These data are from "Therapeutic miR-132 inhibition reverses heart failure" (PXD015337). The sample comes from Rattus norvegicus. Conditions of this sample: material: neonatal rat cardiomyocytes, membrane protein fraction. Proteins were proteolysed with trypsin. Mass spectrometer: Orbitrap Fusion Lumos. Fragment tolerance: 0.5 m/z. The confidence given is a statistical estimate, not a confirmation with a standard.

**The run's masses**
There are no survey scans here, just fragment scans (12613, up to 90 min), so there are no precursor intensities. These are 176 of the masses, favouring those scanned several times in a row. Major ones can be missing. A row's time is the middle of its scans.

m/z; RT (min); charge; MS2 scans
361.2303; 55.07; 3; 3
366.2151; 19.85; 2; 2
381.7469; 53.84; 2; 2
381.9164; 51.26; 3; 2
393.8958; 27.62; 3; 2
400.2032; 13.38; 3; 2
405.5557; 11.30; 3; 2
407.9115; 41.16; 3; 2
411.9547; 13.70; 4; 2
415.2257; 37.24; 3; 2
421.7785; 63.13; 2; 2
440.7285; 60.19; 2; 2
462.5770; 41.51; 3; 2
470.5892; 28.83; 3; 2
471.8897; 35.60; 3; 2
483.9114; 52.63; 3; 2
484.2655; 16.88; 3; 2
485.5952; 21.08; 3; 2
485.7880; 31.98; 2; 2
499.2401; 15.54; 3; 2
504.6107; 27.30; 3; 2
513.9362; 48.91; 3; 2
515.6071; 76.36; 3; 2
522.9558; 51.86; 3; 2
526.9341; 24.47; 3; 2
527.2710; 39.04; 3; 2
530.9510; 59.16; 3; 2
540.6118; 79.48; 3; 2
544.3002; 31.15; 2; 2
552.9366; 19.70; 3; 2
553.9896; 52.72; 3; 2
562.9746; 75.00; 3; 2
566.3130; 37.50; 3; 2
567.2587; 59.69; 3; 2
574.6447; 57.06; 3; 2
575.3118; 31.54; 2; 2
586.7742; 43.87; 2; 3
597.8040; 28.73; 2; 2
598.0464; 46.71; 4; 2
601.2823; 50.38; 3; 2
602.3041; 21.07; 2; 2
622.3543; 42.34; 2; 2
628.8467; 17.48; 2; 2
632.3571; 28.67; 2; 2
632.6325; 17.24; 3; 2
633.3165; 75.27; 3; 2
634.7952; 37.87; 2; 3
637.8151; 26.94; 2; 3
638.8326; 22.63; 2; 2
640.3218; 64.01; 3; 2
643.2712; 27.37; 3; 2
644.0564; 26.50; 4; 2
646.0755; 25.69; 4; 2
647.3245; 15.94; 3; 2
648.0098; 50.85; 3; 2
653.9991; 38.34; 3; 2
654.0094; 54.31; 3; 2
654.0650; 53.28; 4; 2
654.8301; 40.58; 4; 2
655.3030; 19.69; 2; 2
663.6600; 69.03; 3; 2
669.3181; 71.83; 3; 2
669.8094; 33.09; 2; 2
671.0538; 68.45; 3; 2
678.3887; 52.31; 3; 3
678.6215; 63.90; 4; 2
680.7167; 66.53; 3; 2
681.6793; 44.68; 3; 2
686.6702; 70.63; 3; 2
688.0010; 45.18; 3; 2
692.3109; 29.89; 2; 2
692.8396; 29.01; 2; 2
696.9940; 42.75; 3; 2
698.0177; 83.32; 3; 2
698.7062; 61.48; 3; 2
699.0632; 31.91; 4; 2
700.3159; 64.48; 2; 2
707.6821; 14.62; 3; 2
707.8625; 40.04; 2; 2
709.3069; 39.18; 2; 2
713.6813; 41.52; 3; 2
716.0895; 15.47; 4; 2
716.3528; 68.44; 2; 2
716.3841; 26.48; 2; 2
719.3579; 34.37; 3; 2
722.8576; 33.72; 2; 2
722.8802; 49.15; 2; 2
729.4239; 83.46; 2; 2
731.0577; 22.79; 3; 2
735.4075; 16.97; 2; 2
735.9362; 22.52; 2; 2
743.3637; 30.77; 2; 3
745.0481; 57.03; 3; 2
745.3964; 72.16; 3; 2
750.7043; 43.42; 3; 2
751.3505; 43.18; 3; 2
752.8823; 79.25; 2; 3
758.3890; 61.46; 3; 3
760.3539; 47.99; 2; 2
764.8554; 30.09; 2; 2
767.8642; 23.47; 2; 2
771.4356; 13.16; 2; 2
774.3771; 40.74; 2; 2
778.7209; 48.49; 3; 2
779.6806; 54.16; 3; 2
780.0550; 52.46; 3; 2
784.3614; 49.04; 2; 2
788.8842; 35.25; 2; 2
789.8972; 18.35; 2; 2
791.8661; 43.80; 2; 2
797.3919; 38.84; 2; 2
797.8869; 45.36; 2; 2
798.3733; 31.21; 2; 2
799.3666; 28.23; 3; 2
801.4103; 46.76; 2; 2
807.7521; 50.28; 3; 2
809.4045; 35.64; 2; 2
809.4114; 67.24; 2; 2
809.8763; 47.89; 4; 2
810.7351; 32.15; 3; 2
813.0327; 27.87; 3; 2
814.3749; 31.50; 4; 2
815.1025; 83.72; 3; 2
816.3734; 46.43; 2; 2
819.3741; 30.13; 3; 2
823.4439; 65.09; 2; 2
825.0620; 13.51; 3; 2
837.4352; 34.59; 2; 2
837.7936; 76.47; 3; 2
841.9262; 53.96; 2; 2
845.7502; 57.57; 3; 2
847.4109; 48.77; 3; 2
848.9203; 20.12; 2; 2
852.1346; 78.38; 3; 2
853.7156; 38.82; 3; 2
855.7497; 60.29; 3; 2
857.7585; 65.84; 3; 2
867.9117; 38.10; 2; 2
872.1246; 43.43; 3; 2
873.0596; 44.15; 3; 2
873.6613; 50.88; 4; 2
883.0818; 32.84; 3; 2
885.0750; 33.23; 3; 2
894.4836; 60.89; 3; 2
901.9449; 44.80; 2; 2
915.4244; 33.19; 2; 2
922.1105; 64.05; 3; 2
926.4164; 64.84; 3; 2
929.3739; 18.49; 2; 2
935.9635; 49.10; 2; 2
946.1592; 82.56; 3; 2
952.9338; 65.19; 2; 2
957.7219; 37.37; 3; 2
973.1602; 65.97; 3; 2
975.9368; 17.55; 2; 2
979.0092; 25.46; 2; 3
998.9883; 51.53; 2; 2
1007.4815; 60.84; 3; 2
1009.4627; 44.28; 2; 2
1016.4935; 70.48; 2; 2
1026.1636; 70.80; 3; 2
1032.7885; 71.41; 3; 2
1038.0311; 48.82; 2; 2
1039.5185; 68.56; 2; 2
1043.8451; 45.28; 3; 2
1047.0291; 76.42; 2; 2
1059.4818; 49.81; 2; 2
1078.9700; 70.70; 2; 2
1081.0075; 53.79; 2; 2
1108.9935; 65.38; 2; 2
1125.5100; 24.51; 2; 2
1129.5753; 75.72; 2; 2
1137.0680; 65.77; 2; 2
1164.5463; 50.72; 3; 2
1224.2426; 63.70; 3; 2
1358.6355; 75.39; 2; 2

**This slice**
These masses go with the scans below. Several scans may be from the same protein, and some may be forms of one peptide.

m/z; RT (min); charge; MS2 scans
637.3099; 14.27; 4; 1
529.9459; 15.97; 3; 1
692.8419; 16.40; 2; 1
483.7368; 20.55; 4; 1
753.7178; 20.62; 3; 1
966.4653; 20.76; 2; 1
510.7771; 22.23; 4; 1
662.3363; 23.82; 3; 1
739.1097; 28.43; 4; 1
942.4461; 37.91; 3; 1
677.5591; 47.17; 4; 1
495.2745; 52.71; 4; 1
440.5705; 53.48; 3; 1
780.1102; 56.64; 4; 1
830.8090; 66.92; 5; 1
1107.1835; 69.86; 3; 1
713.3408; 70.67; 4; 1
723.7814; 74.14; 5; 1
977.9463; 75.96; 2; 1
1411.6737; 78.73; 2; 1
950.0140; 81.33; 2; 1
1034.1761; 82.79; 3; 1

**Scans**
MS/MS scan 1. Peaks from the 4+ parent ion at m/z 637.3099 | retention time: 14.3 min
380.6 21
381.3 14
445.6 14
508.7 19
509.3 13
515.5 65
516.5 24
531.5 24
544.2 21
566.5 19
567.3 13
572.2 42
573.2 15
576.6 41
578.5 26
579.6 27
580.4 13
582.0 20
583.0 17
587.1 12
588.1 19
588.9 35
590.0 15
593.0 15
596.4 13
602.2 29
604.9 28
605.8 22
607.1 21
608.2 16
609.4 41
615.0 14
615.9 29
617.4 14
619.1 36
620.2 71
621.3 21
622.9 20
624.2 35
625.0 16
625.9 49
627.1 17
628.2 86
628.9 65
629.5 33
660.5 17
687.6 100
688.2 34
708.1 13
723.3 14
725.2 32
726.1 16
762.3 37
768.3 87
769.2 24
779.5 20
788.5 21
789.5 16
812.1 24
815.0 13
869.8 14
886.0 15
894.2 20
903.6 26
Sequence: LMELHGEGGSSGKTTGDETGAKVER - 99%
Source protein: Small ribosomal subunit protein eS1 (Rps3a, P49242)
Assignments: 531.5 y4 or y10(2+); 578.5 b12(2+); 602.2 y5; 687.6 y21(3+) or y13-18(2+); 725.2 y14(2+) or y22(3+); 768.3 y15(2+) or y23(3+); 894.2 b18(2+)

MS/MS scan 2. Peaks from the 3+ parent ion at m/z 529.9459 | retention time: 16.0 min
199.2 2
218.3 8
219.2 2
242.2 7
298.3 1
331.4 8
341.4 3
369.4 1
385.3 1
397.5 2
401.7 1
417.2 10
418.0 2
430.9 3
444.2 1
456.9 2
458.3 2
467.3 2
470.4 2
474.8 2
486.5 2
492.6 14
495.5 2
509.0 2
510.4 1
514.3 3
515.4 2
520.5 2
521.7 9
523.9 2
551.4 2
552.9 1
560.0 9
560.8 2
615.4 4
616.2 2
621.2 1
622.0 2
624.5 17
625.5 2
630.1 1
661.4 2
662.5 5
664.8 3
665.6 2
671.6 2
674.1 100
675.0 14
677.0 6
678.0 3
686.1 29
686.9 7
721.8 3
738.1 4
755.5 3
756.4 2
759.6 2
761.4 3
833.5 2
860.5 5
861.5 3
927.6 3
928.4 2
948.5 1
Sequence: LKVEGLDGDGEKEAK - 99%
Source protein: Alpha-2-macroglobulin receptor-associated protein (Lrpap1, Q99068)
Assignments: 218.3 y2; 242.2 b2; 331.4 y6(2+); 341.4 b3; 417.2 y8(2+); 492.6 y14(3+); 560.0 y11(2+); 615.4 y12-18(2+); 624.5 y12(2+); 674.1 y13(2+); 677.0 b13-18(2+); 686.1 b13(2+); 738.1 y14(2+); 755.5 b7; 756.4 b7 M+1; 833.5 y8; 927.6 b9; 928.4 b9 M+1

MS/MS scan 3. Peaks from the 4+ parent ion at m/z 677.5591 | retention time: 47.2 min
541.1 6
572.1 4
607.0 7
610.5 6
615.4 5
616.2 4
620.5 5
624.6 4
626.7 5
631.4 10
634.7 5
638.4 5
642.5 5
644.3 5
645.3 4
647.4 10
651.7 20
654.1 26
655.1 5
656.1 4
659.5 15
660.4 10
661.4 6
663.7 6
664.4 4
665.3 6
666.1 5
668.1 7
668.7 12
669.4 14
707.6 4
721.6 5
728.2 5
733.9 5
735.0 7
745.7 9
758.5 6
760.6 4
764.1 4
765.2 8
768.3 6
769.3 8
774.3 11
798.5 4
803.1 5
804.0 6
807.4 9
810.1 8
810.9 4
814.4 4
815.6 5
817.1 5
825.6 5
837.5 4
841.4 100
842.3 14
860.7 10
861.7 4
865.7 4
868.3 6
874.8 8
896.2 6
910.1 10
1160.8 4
Sequence: KMGAPESGMAEYLFDKHTLGHGDES - 99%
Source protein: Ferritin heavy chain (Fth1, P19132)
Assignments: 774.3 y21(3+); 860.7 y24(3+); 910.1 y16(2+)

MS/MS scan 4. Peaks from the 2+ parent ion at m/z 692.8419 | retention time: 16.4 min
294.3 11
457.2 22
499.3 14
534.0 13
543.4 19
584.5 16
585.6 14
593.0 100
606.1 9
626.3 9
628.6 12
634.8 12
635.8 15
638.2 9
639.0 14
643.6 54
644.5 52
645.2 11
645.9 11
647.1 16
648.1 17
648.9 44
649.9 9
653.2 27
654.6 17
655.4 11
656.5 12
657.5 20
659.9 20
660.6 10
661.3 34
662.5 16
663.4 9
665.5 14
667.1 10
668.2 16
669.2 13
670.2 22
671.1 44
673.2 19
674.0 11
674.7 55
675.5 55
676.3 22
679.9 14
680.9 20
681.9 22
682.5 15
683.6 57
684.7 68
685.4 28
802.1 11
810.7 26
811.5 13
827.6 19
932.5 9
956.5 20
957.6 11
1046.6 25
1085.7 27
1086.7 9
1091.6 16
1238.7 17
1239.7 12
Sequence: AEVEENQKYFK - 99%
Source protein: UDP-glucose:glycoprotein glucosyltransferase 1 (Uggt1, Q9JLA3)
Assignments: 294.3 y2; 457.2 y3; 543.4 y8(2+); 593.0 y9(2+); 657.5 y10(2+); 683.6 precursor-18(2+); 827.6 y6; 956.5 y7; 957.6 y7 M+1; 1085.7 y8; 1086.7 y8 M+1; 1091.6 b9; 1238.7 b10; 1239.7 b10 M+1

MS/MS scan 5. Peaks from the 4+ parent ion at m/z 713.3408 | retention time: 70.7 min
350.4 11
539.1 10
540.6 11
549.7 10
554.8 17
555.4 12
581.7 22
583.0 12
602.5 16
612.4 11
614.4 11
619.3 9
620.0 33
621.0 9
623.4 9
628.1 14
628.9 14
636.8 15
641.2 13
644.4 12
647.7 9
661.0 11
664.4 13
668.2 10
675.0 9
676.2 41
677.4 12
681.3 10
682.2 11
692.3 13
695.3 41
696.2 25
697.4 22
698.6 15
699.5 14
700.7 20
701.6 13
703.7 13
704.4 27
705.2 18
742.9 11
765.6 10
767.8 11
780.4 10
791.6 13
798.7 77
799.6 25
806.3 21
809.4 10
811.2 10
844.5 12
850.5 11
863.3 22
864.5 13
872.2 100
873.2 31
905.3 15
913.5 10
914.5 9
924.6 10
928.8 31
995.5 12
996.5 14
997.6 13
Sequence: YKDDDDDQLFYTQLYLDPGLREK - 90%
Source protein: Multifunctional procollagen lysine hydroxylase and glycosyltransferase LH3 (Plod3, Q5U367)
Assignments: 602.5 y5; 798.7 y13(2+); 872.2 y14(2+); 928.8 y15(2+); 995.5 b8

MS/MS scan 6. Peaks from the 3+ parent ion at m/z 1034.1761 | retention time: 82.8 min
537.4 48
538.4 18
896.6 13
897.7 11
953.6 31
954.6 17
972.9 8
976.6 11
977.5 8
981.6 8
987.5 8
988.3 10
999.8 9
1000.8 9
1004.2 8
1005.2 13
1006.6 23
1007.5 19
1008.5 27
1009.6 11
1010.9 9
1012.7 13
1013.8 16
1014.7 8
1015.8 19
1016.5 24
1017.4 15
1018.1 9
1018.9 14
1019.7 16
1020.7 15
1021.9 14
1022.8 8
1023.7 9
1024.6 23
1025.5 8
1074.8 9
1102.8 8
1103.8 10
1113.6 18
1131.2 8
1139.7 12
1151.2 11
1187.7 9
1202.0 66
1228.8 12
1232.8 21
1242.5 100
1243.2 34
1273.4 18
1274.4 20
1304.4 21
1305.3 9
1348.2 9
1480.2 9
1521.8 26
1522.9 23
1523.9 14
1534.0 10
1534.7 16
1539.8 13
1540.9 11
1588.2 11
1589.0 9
Sequence: MVKEETAEALAAGVDIGEFSVGGMDVSLFK - 90%
Source protein: UDP-glucose:glycoprotein glucosyltransferase 1 (Uggt1, Q9JLA3)
Assignments: 896.6 y8; 953.6 y9; 954.6 y9 M+1; 981.6 b19(2+); 1074.8 b21(2+); 1139.7 y11; 1242.5 y25(2+); 1304.4 b26(2+)

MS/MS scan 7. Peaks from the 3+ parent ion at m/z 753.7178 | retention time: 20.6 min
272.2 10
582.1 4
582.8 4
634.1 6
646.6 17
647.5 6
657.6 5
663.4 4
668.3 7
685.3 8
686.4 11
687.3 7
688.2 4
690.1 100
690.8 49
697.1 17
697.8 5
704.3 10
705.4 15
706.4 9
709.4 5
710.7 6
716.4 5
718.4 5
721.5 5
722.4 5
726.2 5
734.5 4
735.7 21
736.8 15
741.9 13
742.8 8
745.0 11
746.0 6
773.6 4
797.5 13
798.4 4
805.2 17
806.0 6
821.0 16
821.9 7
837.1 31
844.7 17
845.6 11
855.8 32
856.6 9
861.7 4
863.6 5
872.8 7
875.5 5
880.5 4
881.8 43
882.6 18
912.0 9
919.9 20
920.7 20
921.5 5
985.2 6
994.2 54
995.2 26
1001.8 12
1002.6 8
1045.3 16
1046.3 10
Sequence: GLSYETTESPRPVGQAADRPK - 99%
Source protein: Reticulon-1 (Rtn1, Q64548)
Assignments: 646.6 y12(2+); 690.1 y13(2+); 697.1 y19(3+); 709.4 b13(2+); 805.2 y15(2+); 855.8 y16(2+); 919.9 y17(2+); 1001.8 y18(2+); 1045.3 y19(2+)

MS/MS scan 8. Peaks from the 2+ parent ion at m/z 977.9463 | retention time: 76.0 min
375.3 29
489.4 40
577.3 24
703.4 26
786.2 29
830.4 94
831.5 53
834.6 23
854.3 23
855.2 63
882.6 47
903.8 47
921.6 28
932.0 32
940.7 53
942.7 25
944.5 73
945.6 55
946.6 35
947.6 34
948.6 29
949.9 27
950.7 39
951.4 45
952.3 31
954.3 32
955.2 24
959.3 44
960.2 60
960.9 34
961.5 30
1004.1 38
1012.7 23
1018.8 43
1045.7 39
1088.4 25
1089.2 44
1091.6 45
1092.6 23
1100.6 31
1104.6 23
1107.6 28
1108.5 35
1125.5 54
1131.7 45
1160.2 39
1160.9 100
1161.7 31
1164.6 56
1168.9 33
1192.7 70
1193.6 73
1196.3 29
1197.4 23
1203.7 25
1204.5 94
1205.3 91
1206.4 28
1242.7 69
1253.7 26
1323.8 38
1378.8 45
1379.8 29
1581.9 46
Sequence: WTSSDWTFNPQELESK - 90%
Source protein: Kynurenine--oxoglutarate transaminase 3 (Kyat3, Q58FK9)
Assignments: 375.3 b3; 577.3 b5; 830.4 y7; 831.5 y7 M+1; 834.6 y14(2+); 944.5 y8; 945.6 y8 M+1; 1091.6 y9; 1092.6 y9 M+1; 1107.6 b9-18; 1125.5 b9; 1192.7 y10; 1378.8 y11; 1379.8 y11 M+1

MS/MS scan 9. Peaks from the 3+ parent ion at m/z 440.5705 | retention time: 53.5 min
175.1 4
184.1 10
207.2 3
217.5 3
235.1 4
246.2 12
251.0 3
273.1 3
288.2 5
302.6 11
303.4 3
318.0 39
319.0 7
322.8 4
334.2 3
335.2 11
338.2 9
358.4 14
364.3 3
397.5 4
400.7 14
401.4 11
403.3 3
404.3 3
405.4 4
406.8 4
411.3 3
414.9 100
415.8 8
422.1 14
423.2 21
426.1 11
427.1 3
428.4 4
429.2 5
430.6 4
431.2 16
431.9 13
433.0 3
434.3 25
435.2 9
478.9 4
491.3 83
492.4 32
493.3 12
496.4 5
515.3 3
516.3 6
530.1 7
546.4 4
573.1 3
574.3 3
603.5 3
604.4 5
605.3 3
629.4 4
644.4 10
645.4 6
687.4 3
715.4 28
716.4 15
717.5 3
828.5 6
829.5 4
Sequence: KSWIEALGVC(cam)R as its M+1 isotope - 90% or (ac)-MSSPLASLSKTR - 5%
Different peptides fit this precursor.
Source protein: C-type mannose receptor 2 (Mrc2, Q4TU93)
Assignments (first sequence): 175.1 y1; 246.2 y4(2+); 302.6 y5(2+); 322.8 b5(2+); 335.2 y2; 338.2 y6(2+); 358.4 b6(2+); 414.9 b7(2+); 434.3 y3; 435.2 y3 M+1; 491.3 y4; 492.4 y4 M+1; 515.3 b4; 604.4 y5; 644.4 b5; 715.4 b6; 716.4 b6 M+1; 828.5 b7; 829.5 b7 M+1

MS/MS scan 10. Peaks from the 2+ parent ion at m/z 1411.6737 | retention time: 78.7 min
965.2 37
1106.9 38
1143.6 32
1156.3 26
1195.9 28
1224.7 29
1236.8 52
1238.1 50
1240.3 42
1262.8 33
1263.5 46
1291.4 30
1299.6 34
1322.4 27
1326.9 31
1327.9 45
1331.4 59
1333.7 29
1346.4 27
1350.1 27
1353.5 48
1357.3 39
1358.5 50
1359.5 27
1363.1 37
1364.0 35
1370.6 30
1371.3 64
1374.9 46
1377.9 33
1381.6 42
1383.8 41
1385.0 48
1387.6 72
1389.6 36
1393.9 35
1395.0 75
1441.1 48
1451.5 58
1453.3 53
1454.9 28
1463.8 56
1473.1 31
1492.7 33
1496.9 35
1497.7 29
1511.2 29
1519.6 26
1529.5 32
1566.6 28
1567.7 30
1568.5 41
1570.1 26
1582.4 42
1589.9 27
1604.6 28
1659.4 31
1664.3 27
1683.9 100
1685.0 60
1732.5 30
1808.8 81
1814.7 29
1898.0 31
Sequence: AYNYVGQEVDGYHAFQTLTQIYNK - 90%
Source protein: UDP-glucose:glycoprotein glucosyltransferase 1 (Uggt1, Q9JLA3)
Assignments: 1156.3 y20(2+); 1326.9 y11; 1463.8 y12; 1567.7 b14; 1683.9 y14; 1685.0 y14 M+1; 1814.7 a16; 1898.0 y16

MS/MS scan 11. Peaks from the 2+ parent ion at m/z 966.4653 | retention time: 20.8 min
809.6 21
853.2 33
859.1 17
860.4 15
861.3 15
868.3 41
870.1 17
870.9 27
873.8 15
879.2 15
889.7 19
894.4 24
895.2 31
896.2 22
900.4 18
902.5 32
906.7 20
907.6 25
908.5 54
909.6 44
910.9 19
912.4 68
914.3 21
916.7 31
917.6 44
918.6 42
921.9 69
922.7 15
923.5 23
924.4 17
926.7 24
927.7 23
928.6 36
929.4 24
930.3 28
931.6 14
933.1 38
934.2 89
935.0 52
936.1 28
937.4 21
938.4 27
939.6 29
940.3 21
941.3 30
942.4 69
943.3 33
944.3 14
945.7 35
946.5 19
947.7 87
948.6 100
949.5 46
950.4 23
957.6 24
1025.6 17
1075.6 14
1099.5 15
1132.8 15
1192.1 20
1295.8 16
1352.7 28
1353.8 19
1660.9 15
Sequence: KVSHQGYGPATEFEEPR - 90%
Source protein: Alpha-2-macroglobulin receptor-associated protein (Lrpap1, Q99068)
Assignments: 809.6 y14(2+); 853.2 y15(2+); 902.5 y16(2+); 907.6 y7; 957.6 precursor-18(2+); 1025.6 b10; 1075.6 y9; 1295.8 y11; 1352.7 y12; 1353.8 y12 M+1; 1660.9 b15

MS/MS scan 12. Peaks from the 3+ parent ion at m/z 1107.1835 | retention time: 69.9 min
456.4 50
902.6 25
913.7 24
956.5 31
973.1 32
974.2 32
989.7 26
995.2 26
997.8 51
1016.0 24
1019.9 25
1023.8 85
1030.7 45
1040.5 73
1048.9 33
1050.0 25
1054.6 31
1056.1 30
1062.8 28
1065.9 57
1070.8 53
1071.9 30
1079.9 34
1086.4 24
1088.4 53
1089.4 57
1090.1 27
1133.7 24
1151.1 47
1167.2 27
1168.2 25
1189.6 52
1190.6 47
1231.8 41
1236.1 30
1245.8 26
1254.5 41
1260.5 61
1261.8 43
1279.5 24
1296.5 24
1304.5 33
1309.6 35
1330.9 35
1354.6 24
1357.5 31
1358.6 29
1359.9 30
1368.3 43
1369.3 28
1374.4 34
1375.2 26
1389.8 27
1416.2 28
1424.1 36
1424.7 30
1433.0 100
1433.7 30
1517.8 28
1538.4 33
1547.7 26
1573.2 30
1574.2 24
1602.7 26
Sequence: QRDQGEVGMEDEPFALGAEASNFQQEPIAR - 90%
Source protein: Synaptopodin (Synpo, Q9Z327)
Assignments: 456.4 y4; 1030.7 b19(2+); 1065.9 b20(2+); 1189.6 y10; 1190.6 y10 M+1; 1254.5 y23(2+); 1260.5 y11; 1304.5 b24(2+); 1368.3 y25(2+) or b25(2+); 1374.4 b12; 1389.8 y12; 1433.0 b26(2+); 1517.8 y14; 1573.2 b29(2+)

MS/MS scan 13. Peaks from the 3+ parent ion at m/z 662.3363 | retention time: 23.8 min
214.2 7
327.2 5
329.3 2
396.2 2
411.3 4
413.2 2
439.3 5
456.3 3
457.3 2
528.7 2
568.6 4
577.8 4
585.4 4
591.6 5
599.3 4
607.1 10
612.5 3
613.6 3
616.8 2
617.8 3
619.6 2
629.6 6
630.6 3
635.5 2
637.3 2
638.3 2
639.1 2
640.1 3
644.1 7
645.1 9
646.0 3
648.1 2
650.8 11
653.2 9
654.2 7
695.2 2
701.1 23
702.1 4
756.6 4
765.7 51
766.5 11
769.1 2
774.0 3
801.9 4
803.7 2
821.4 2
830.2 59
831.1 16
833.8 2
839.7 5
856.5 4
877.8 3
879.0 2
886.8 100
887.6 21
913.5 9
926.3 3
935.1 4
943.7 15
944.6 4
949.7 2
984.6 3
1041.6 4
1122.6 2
Sequence: VNLEESTGVENSPTGARPK - 99%
Source protein: Sec1 family domain-containing protein 1 (Scfd1, Q62991)
Assignments: 214.2 b2; 327.2 b3; 439.3 b4-17; 585.4 b5; 607.1 y12(2+); 612.5 y6-17; 701.1 y14(2+); 765.7 y15(2+); 830.2 y16(2+); 886.8 y17(2+); 943.7 y18(2+)

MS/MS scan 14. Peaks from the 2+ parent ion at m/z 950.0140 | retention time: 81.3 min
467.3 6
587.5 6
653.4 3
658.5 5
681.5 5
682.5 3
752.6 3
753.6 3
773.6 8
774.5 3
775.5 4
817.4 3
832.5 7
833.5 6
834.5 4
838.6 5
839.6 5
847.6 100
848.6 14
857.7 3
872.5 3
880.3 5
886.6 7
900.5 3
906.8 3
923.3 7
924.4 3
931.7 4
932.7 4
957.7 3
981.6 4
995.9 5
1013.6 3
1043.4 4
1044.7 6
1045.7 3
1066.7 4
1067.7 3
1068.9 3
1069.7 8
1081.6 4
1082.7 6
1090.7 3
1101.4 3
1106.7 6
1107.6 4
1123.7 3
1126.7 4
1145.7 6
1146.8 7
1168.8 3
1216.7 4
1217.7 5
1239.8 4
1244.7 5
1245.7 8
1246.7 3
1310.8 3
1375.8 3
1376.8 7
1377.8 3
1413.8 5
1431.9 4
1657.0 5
Sequence: LLILDDATSALDAGNQLR - 90%
Source protein: Antigen peptide transporter 1 (Tap1, P36370)
Assignments: 587.5 y5; 658.5 y6; 773.6 y7; 774.5 y7 M+1; 886.6 y8; 957.7 y9; 1013.6 b10; 1044.7 y10; 1045.7 y10 M+1; 1126.7 b11; 1145.7 y11; 1216.7 y12

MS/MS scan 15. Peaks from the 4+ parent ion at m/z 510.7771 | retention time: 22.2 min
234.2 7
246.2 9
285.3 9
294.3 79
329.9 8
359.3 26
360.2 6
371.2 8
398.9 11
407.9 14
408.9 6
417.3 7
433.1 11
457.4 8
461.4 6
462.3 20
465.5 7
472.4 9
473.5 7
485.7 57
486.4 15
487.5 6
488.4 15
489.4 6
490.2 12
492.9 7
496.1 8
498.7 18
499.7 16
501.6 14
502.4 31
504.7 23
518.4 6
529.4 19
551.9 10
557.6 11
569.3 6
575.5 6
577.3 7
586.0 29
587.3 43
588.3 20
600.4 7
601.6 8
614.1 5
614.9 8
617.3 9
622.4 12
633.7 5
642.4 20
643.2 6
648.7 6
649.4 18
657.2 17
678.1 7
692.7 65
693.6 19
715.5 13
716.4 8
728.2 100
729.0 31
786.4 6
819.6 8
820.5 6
Sequence: FRSPAVRPMPSVNLSEPR - 65% or another sequence or form - 35%
Source protein: Cap-specific mRNA (nucleoside-2'-O-)-methyltransferase 1 (Cmtr1, Q6QI79), if the peptide is right
Assignments: 329.9 b6(2+); 407.9 b7(2+) or y7(2+); 488.4 y4 or b4; 601.6 y5; 715.5 y6

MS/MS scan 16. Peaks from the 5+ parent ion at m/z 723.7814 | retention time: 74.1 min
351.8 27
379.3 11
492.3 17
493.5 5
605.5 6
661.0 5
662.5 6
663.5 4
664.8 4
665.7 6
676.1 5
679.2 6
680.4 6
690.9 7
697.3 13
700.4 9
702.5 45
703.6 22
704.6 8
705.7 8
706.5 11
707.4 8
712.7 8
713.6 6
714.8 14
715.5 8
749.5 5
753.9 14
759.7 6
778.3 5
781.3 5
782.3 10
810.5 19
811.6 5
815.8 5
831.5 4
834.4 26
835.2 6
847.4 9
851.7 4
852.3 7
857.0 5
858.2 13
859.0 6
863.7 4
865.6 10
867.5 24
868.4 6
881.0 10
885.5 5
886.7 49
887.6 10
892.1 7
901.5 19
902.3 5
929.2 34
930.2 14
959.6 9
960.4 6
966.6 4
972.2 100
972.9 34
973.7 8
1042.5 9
Sequence: VLLDGEPLVQYDHHYLHTQVAAVGQEPLLFGR - 90%
Source protein: Antigen peptide transporter 1 (Tap1, P36370)
Assignments: 351.8 y6(2+); 379.3 y3; 492.3 y4; 493.5 y4 M+1; 605.5 y5; 702.5 y6; 703.6 y6 M+1; 706.5 b7-18; 753.9 b19(3+); 831.5 y7; 834.4 b22(3+); 867.5 b23(3+); 929.2 b25(3+); 959.6 y8; 960.4 y8 M+1; 972.2 b26(3+)

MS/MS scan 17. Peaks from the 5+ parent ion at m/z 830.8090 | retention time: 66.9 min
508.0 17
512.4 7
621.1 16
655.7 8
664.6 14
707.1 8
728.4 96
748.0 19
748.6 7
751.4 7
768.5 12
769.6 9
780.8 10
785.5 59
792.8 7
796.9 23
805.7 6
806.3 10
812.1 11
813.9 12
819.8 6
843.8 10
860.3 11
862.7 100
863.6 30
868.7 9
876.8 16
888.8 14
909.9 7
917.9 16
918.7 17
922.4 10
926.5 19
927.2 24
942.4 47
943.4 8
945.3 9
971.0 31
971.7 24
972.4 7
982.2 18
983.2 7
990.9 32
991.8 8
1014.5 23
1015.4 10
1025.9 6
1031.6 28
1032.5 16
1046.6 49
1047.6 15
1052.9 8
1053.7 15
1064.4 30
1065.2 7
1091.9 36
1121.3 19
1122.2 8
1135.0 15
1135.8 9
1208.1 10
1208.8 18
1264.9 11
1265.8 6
Sequence: GDHRYPSSNPESPVVIFYSEIGHEEFSNIHHQLISK - 90%
Source protein: UDP-glucose:glycoprotein glucosyltransferase 1 (Uggt1, Q9JLA3)
Assignments: 508.0 b9(2+); 664.6 b12(2+); 812.1 b15(2+); 843.8 y21(3+); 862.7 y7; 863.6 y7 M+1; 868.7 b16(2+); 971.0 y25(3+); 1046.6 y27(3+); 1052.9 y18(2+); 1135.0 y19(2+); 1264.9 y21(2+)

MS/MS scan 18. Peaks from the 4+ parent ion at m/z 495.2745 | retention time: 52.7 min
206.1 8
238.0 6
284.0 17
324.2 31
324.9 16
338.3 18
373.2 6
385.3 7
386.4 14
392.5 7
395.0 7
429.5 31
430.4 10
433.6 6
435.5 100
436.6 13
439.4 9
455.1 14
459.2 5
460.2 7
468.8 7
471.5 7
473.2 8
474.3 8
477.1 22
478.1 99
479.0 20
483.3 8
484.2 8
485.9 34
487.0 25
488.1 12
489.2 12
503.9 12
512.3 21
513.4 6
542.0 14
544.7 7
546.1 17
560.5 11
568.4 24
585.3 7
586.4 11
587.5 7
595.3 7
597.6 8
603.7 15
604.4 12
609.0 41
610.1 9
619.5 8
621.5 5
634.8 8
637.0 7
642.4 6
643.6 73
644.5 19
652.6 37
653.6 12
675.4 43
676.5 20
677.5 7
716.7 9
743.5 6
Sequence: LRELYPSLEGQLKEFR - 85% or another sequence or form - 15%
Source protein: UDP-glucose:glycoprotein glucosyltransferase 1 (Uggt1, Q9JLA3)
Assignments: 338.3 b5(2+); 435.5 y11(3+); 439.4 y7(2+); 478.1 b8-18(2+); 503.9 y8(2+); 512.3 b4; 513.4 b4 M+1; 560.5 y9(2+); 603.7 y10(2+); 643.6 b11(2+) or y11-18(2+); 652.6 y11(2+); 675.4 b5; 676.5 b5 M+1

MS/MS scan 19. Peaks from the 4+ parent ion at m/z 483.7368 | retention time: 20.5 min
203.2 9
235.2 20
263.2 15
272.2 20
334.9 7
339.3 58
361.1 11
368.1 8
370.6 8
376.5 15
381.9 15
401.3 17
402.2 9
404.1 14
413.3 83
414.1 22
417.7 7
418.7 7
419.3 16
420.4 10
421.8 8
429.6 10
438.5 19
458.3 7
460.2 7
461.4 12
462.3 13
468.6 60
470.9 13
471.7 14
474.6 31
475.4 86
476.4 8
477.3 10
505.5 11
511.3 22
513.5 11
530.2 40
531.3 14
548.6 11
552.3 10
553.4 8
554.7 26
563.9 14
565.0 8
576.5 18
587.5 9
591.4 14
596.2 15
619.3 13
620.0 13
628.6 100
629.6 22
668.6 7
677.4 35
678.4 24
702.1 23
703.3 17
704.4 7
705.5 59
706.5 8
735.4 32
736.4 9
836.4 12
Sequence: KVSHQGYGPATEFEEPR - 98%
Source protein: Alpha-2-macroglobulin receptor-associated protein (Lrpap1, Q99068)
Assignments: 272.2 y2; 339.3 y5(2+); 401.3 y3; 468.6 b13(3+); 513.5 b10(2+); 530.2 y4; 531.3 y4 M+1; 563.9 b11(2+); 628.6 b12(2+); 677.4 y5; 702.1 b13(2+)

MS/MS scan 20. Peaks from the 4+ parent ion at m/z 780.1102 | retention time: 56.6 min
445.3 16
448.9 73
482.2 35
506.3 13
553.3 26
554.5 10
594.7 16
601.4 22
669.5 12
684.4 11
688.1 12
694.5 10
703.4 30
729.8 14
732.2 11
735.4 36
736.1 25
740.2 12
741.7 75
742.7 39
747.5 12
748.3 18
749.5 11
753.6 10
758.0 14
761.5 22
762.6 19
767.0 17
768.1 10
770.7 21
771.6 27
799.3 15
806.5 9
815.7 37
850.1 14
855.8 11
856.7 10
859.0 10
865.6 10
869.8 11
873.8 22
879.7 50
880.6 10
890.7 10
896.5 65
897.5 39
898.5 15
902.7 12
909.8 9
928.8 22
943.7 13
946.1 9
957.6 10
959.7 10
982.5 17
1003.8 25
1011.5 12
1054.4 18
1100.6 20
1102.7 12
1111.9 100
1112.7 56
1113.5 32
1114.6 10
Sequence: GETLRTELPEKEVFSSSDTDPDMAFC(cam)R - 99%
Source protein: Multifunctional procollagen lysine hydroxylase and glycosyltransferase LH3 (Plod3, Q5U367)
Assignments: 448.9 y7(2+); 482.2 y3; 553.3 y4; 684.4 y5; 741.7 b20(3+) or b13(2+); 799.3 y6; 815.7 b14(2+); 859.0 b15(2+) or y15-18(2+); 879.7 b24(3+); 896.5 y7; 897.5 y7 M+1; 902.7 b16(2+); 946.1 b17(2+); 1003.8 b18(2+); 1011.5 y8; 1054.4 b19(2+); 1111.9 b20(2+)

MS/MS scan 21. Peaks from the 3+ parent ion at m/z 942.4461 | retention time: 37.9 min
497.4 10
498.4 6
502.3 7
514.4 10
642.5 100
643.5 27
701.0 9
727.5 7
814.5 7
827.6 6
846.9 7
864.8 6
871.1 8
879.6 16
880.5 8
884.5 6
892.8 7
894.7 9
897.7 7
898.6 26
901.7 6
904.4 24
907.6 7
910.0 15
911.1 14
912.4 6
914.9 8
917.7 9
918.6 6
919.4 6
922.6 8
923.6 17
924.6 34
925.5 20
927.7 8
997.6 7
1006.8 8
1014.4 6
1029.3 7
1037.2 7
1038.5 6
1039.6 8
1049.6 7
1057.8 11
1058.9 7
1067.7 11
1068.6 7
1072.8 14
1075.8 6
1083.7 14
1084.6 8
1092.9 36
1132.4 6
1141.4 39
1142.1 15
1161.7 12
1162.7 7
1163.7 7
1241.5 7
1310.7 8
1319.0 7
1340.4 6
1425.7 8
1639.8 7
Sequence: DTQTVHSNALNEDTQDELGDPRLEK - 99%
Source protein: Alpha-2-macroglobulin receptor-associated protein (Lrpap1, Q99068)
Assignments: 642.5 y5; 643.5 y5 M+1; 701.0 y12(2+); 904.4 y24(3+); 997.6 b18-18(2+); 1029.3 y18(2+); 1039.6 y9-17 or a10; 1049.6 b10-18; 1067.7 b10; 1068.6 b10 M+1; 1072.8 y19(2+); 1083.7 b20-18(2+); 1092.9 b20(2+); 1141.4 y20(2+) or b21(2+); 1310.7 b12; 1340.4 b24(2+); 1425.7 b13

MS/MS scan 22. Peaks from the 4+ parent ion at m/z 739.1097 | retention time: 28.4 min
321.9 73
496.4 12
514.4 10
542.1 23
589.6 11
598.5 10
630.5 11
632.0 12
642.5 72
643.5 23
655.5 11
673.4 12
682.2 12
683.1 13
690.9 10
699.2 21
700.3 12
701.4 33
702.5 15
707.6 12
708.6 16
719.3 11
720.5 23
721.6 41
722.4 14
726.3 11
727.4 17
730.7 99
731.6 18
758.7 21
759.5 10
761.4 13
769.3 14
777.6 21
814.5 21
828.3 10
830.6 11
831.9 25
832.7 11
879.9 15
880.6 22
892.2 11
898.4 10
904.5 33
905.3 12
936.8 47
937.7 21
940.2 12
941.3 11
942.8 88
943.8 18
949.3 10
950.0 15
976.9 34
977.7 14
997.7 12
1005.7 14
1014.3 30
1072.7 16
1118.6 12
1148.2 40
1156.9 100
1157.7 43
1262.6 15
Relative to scan 21, the neutral mass is about 128.09 Da heavier. Shared peaks include scan 21's y5, y19(2+) and y24(3+). Moved by the same mass, divided by the ion's charge: that scan's b20(2+) to 1156.9 (b21(2+) here).
Sequence: KDTQTVHSNALNEDTQDELGDPRLEK - 99%
Source protein: Alpha-2-macroglobulin receptor-associated protein (Lrpap1, Q99068)
Assignments: 321.9 y5(2+); 542.1 b10(2+); 598.5 b11(2+); 642.5 y5; 643.5 y5 M+1; 655.5 b12(2+) or b6-18; 673.4 b6; 758.7 y13(2+); 777.6 b14(2+); 814.5 y7; 879.9 y15(2+); 892.2 b16(2+); 904.5 y24(3+); 936.8 y16(2+) or b25(3+); 942.8 y25(3+); 949.3 b17(2+); 1014.3 b18(2+); 1072.7 y19(2+); 1156.9 b21(2+)

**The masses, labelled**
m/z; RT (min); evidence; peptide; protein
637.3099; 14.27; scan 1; LMELHGEGGSSGKTTGDETGAKVER; Rps3a
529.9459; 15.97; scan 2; LKVEGLDGDGEKEAK; Lrpap1
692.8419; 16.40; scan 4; AEVEENQKYFK; Uggt1
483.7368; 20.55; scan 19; KVSHQGYGPATEFEEPR; Lrpap1
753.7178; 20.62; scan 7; GLSYETTESPRPVGQAADRPK; Rtn1
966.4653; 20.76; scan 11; KVSHQGYGPATEFEEPR; Lrpap1
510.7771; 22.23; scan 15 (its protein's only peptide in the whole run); FRSPAVRPMPSVNLSEPR (uncertain); Cmtr1, if the peptide is right (rests on one peptide)
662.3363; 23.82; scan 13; VNLEESTGVENSPTGARPK; Scfd1
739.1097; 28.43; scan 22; KDTQTVHSNALNEDTQDELGDPRLEK; Lrpap1
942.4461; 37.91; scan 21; DTQTVHSNALNEDTQDELGDPRLEK; Lrpap1
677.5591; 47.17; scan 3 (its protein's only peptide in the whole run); KMGAPESGMAEYLFDKHTLGHGDES; Fth1 (rests on one peptide)
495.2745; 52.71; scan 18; LRELYPSLEGQLKEFR; Uggt1
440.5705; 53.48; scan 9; KSWIEALGVC(cam)R as its M+1 isotope; Mrc2
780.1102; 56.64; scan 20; GETLRTELPEKEVFSSSDTDPDMAFC(cam)R; Plod3
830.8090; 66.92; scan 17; GDHRYPSSNPESPVVIFYSEIGHEEFSNIHHQLISK; Uggt1
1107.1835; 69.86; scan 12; QRDQGEVGMEDEPFALGAEASNFQQEPIAR; Synpo
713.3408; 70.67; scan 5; YKDDDDDQLFYTQLYLDPGLREK; Plod3
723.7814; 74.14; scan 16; VLLDGEPLVQYDHHYLHTQVAAVGQEPLLFGR; Tap1
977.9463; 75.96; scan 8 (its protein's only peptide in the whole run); WTSSDWTFNPQELESK; Kyat3 (rests on one peptide)
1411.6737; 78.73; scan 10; AYNYVGQEVDGYHAFQTLTQIYNK; Uggt1
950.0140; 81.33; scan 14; LLILDDATSALDAGNQLR; Tap1
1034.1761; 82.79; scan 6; MVKEETAEALAAGVDIGEFSVGGMDVSLFK; Uggt1

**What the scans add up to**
- Scans 2, 11, 19, 21 and 22: 4 peptides of Alpha-2-macroglobulin receptor-associated protein (Lrpap1, Q99068). These scans cover residues 99-113, 131-156 and 243-259 of its 360 residues.
- Scans 4, 6, 10, 17 and 18: 5 peptides of UDP-glucose:glycoprotein glucosyltransferase 1 (Uggt1, Q9JLA3). These scans cover residues 182-217, 290-305, 371-381, 554-577 and 833-862 of its 1551 residues.
- Scans 5 and 20: 2 peptides of Multifunctional procollagen lysine hydroxylase and glycosyltransferase LH3 (Plod3, Q5U367). These scans cover residues 188-210 and 472-498 of its 741 residues.
- Scans 14 and 16: 2 peptides of Antigen peptide transporter 1 (Tap1, P36370). These scans cover residues 539-570 and 640-657 of its 725 residues.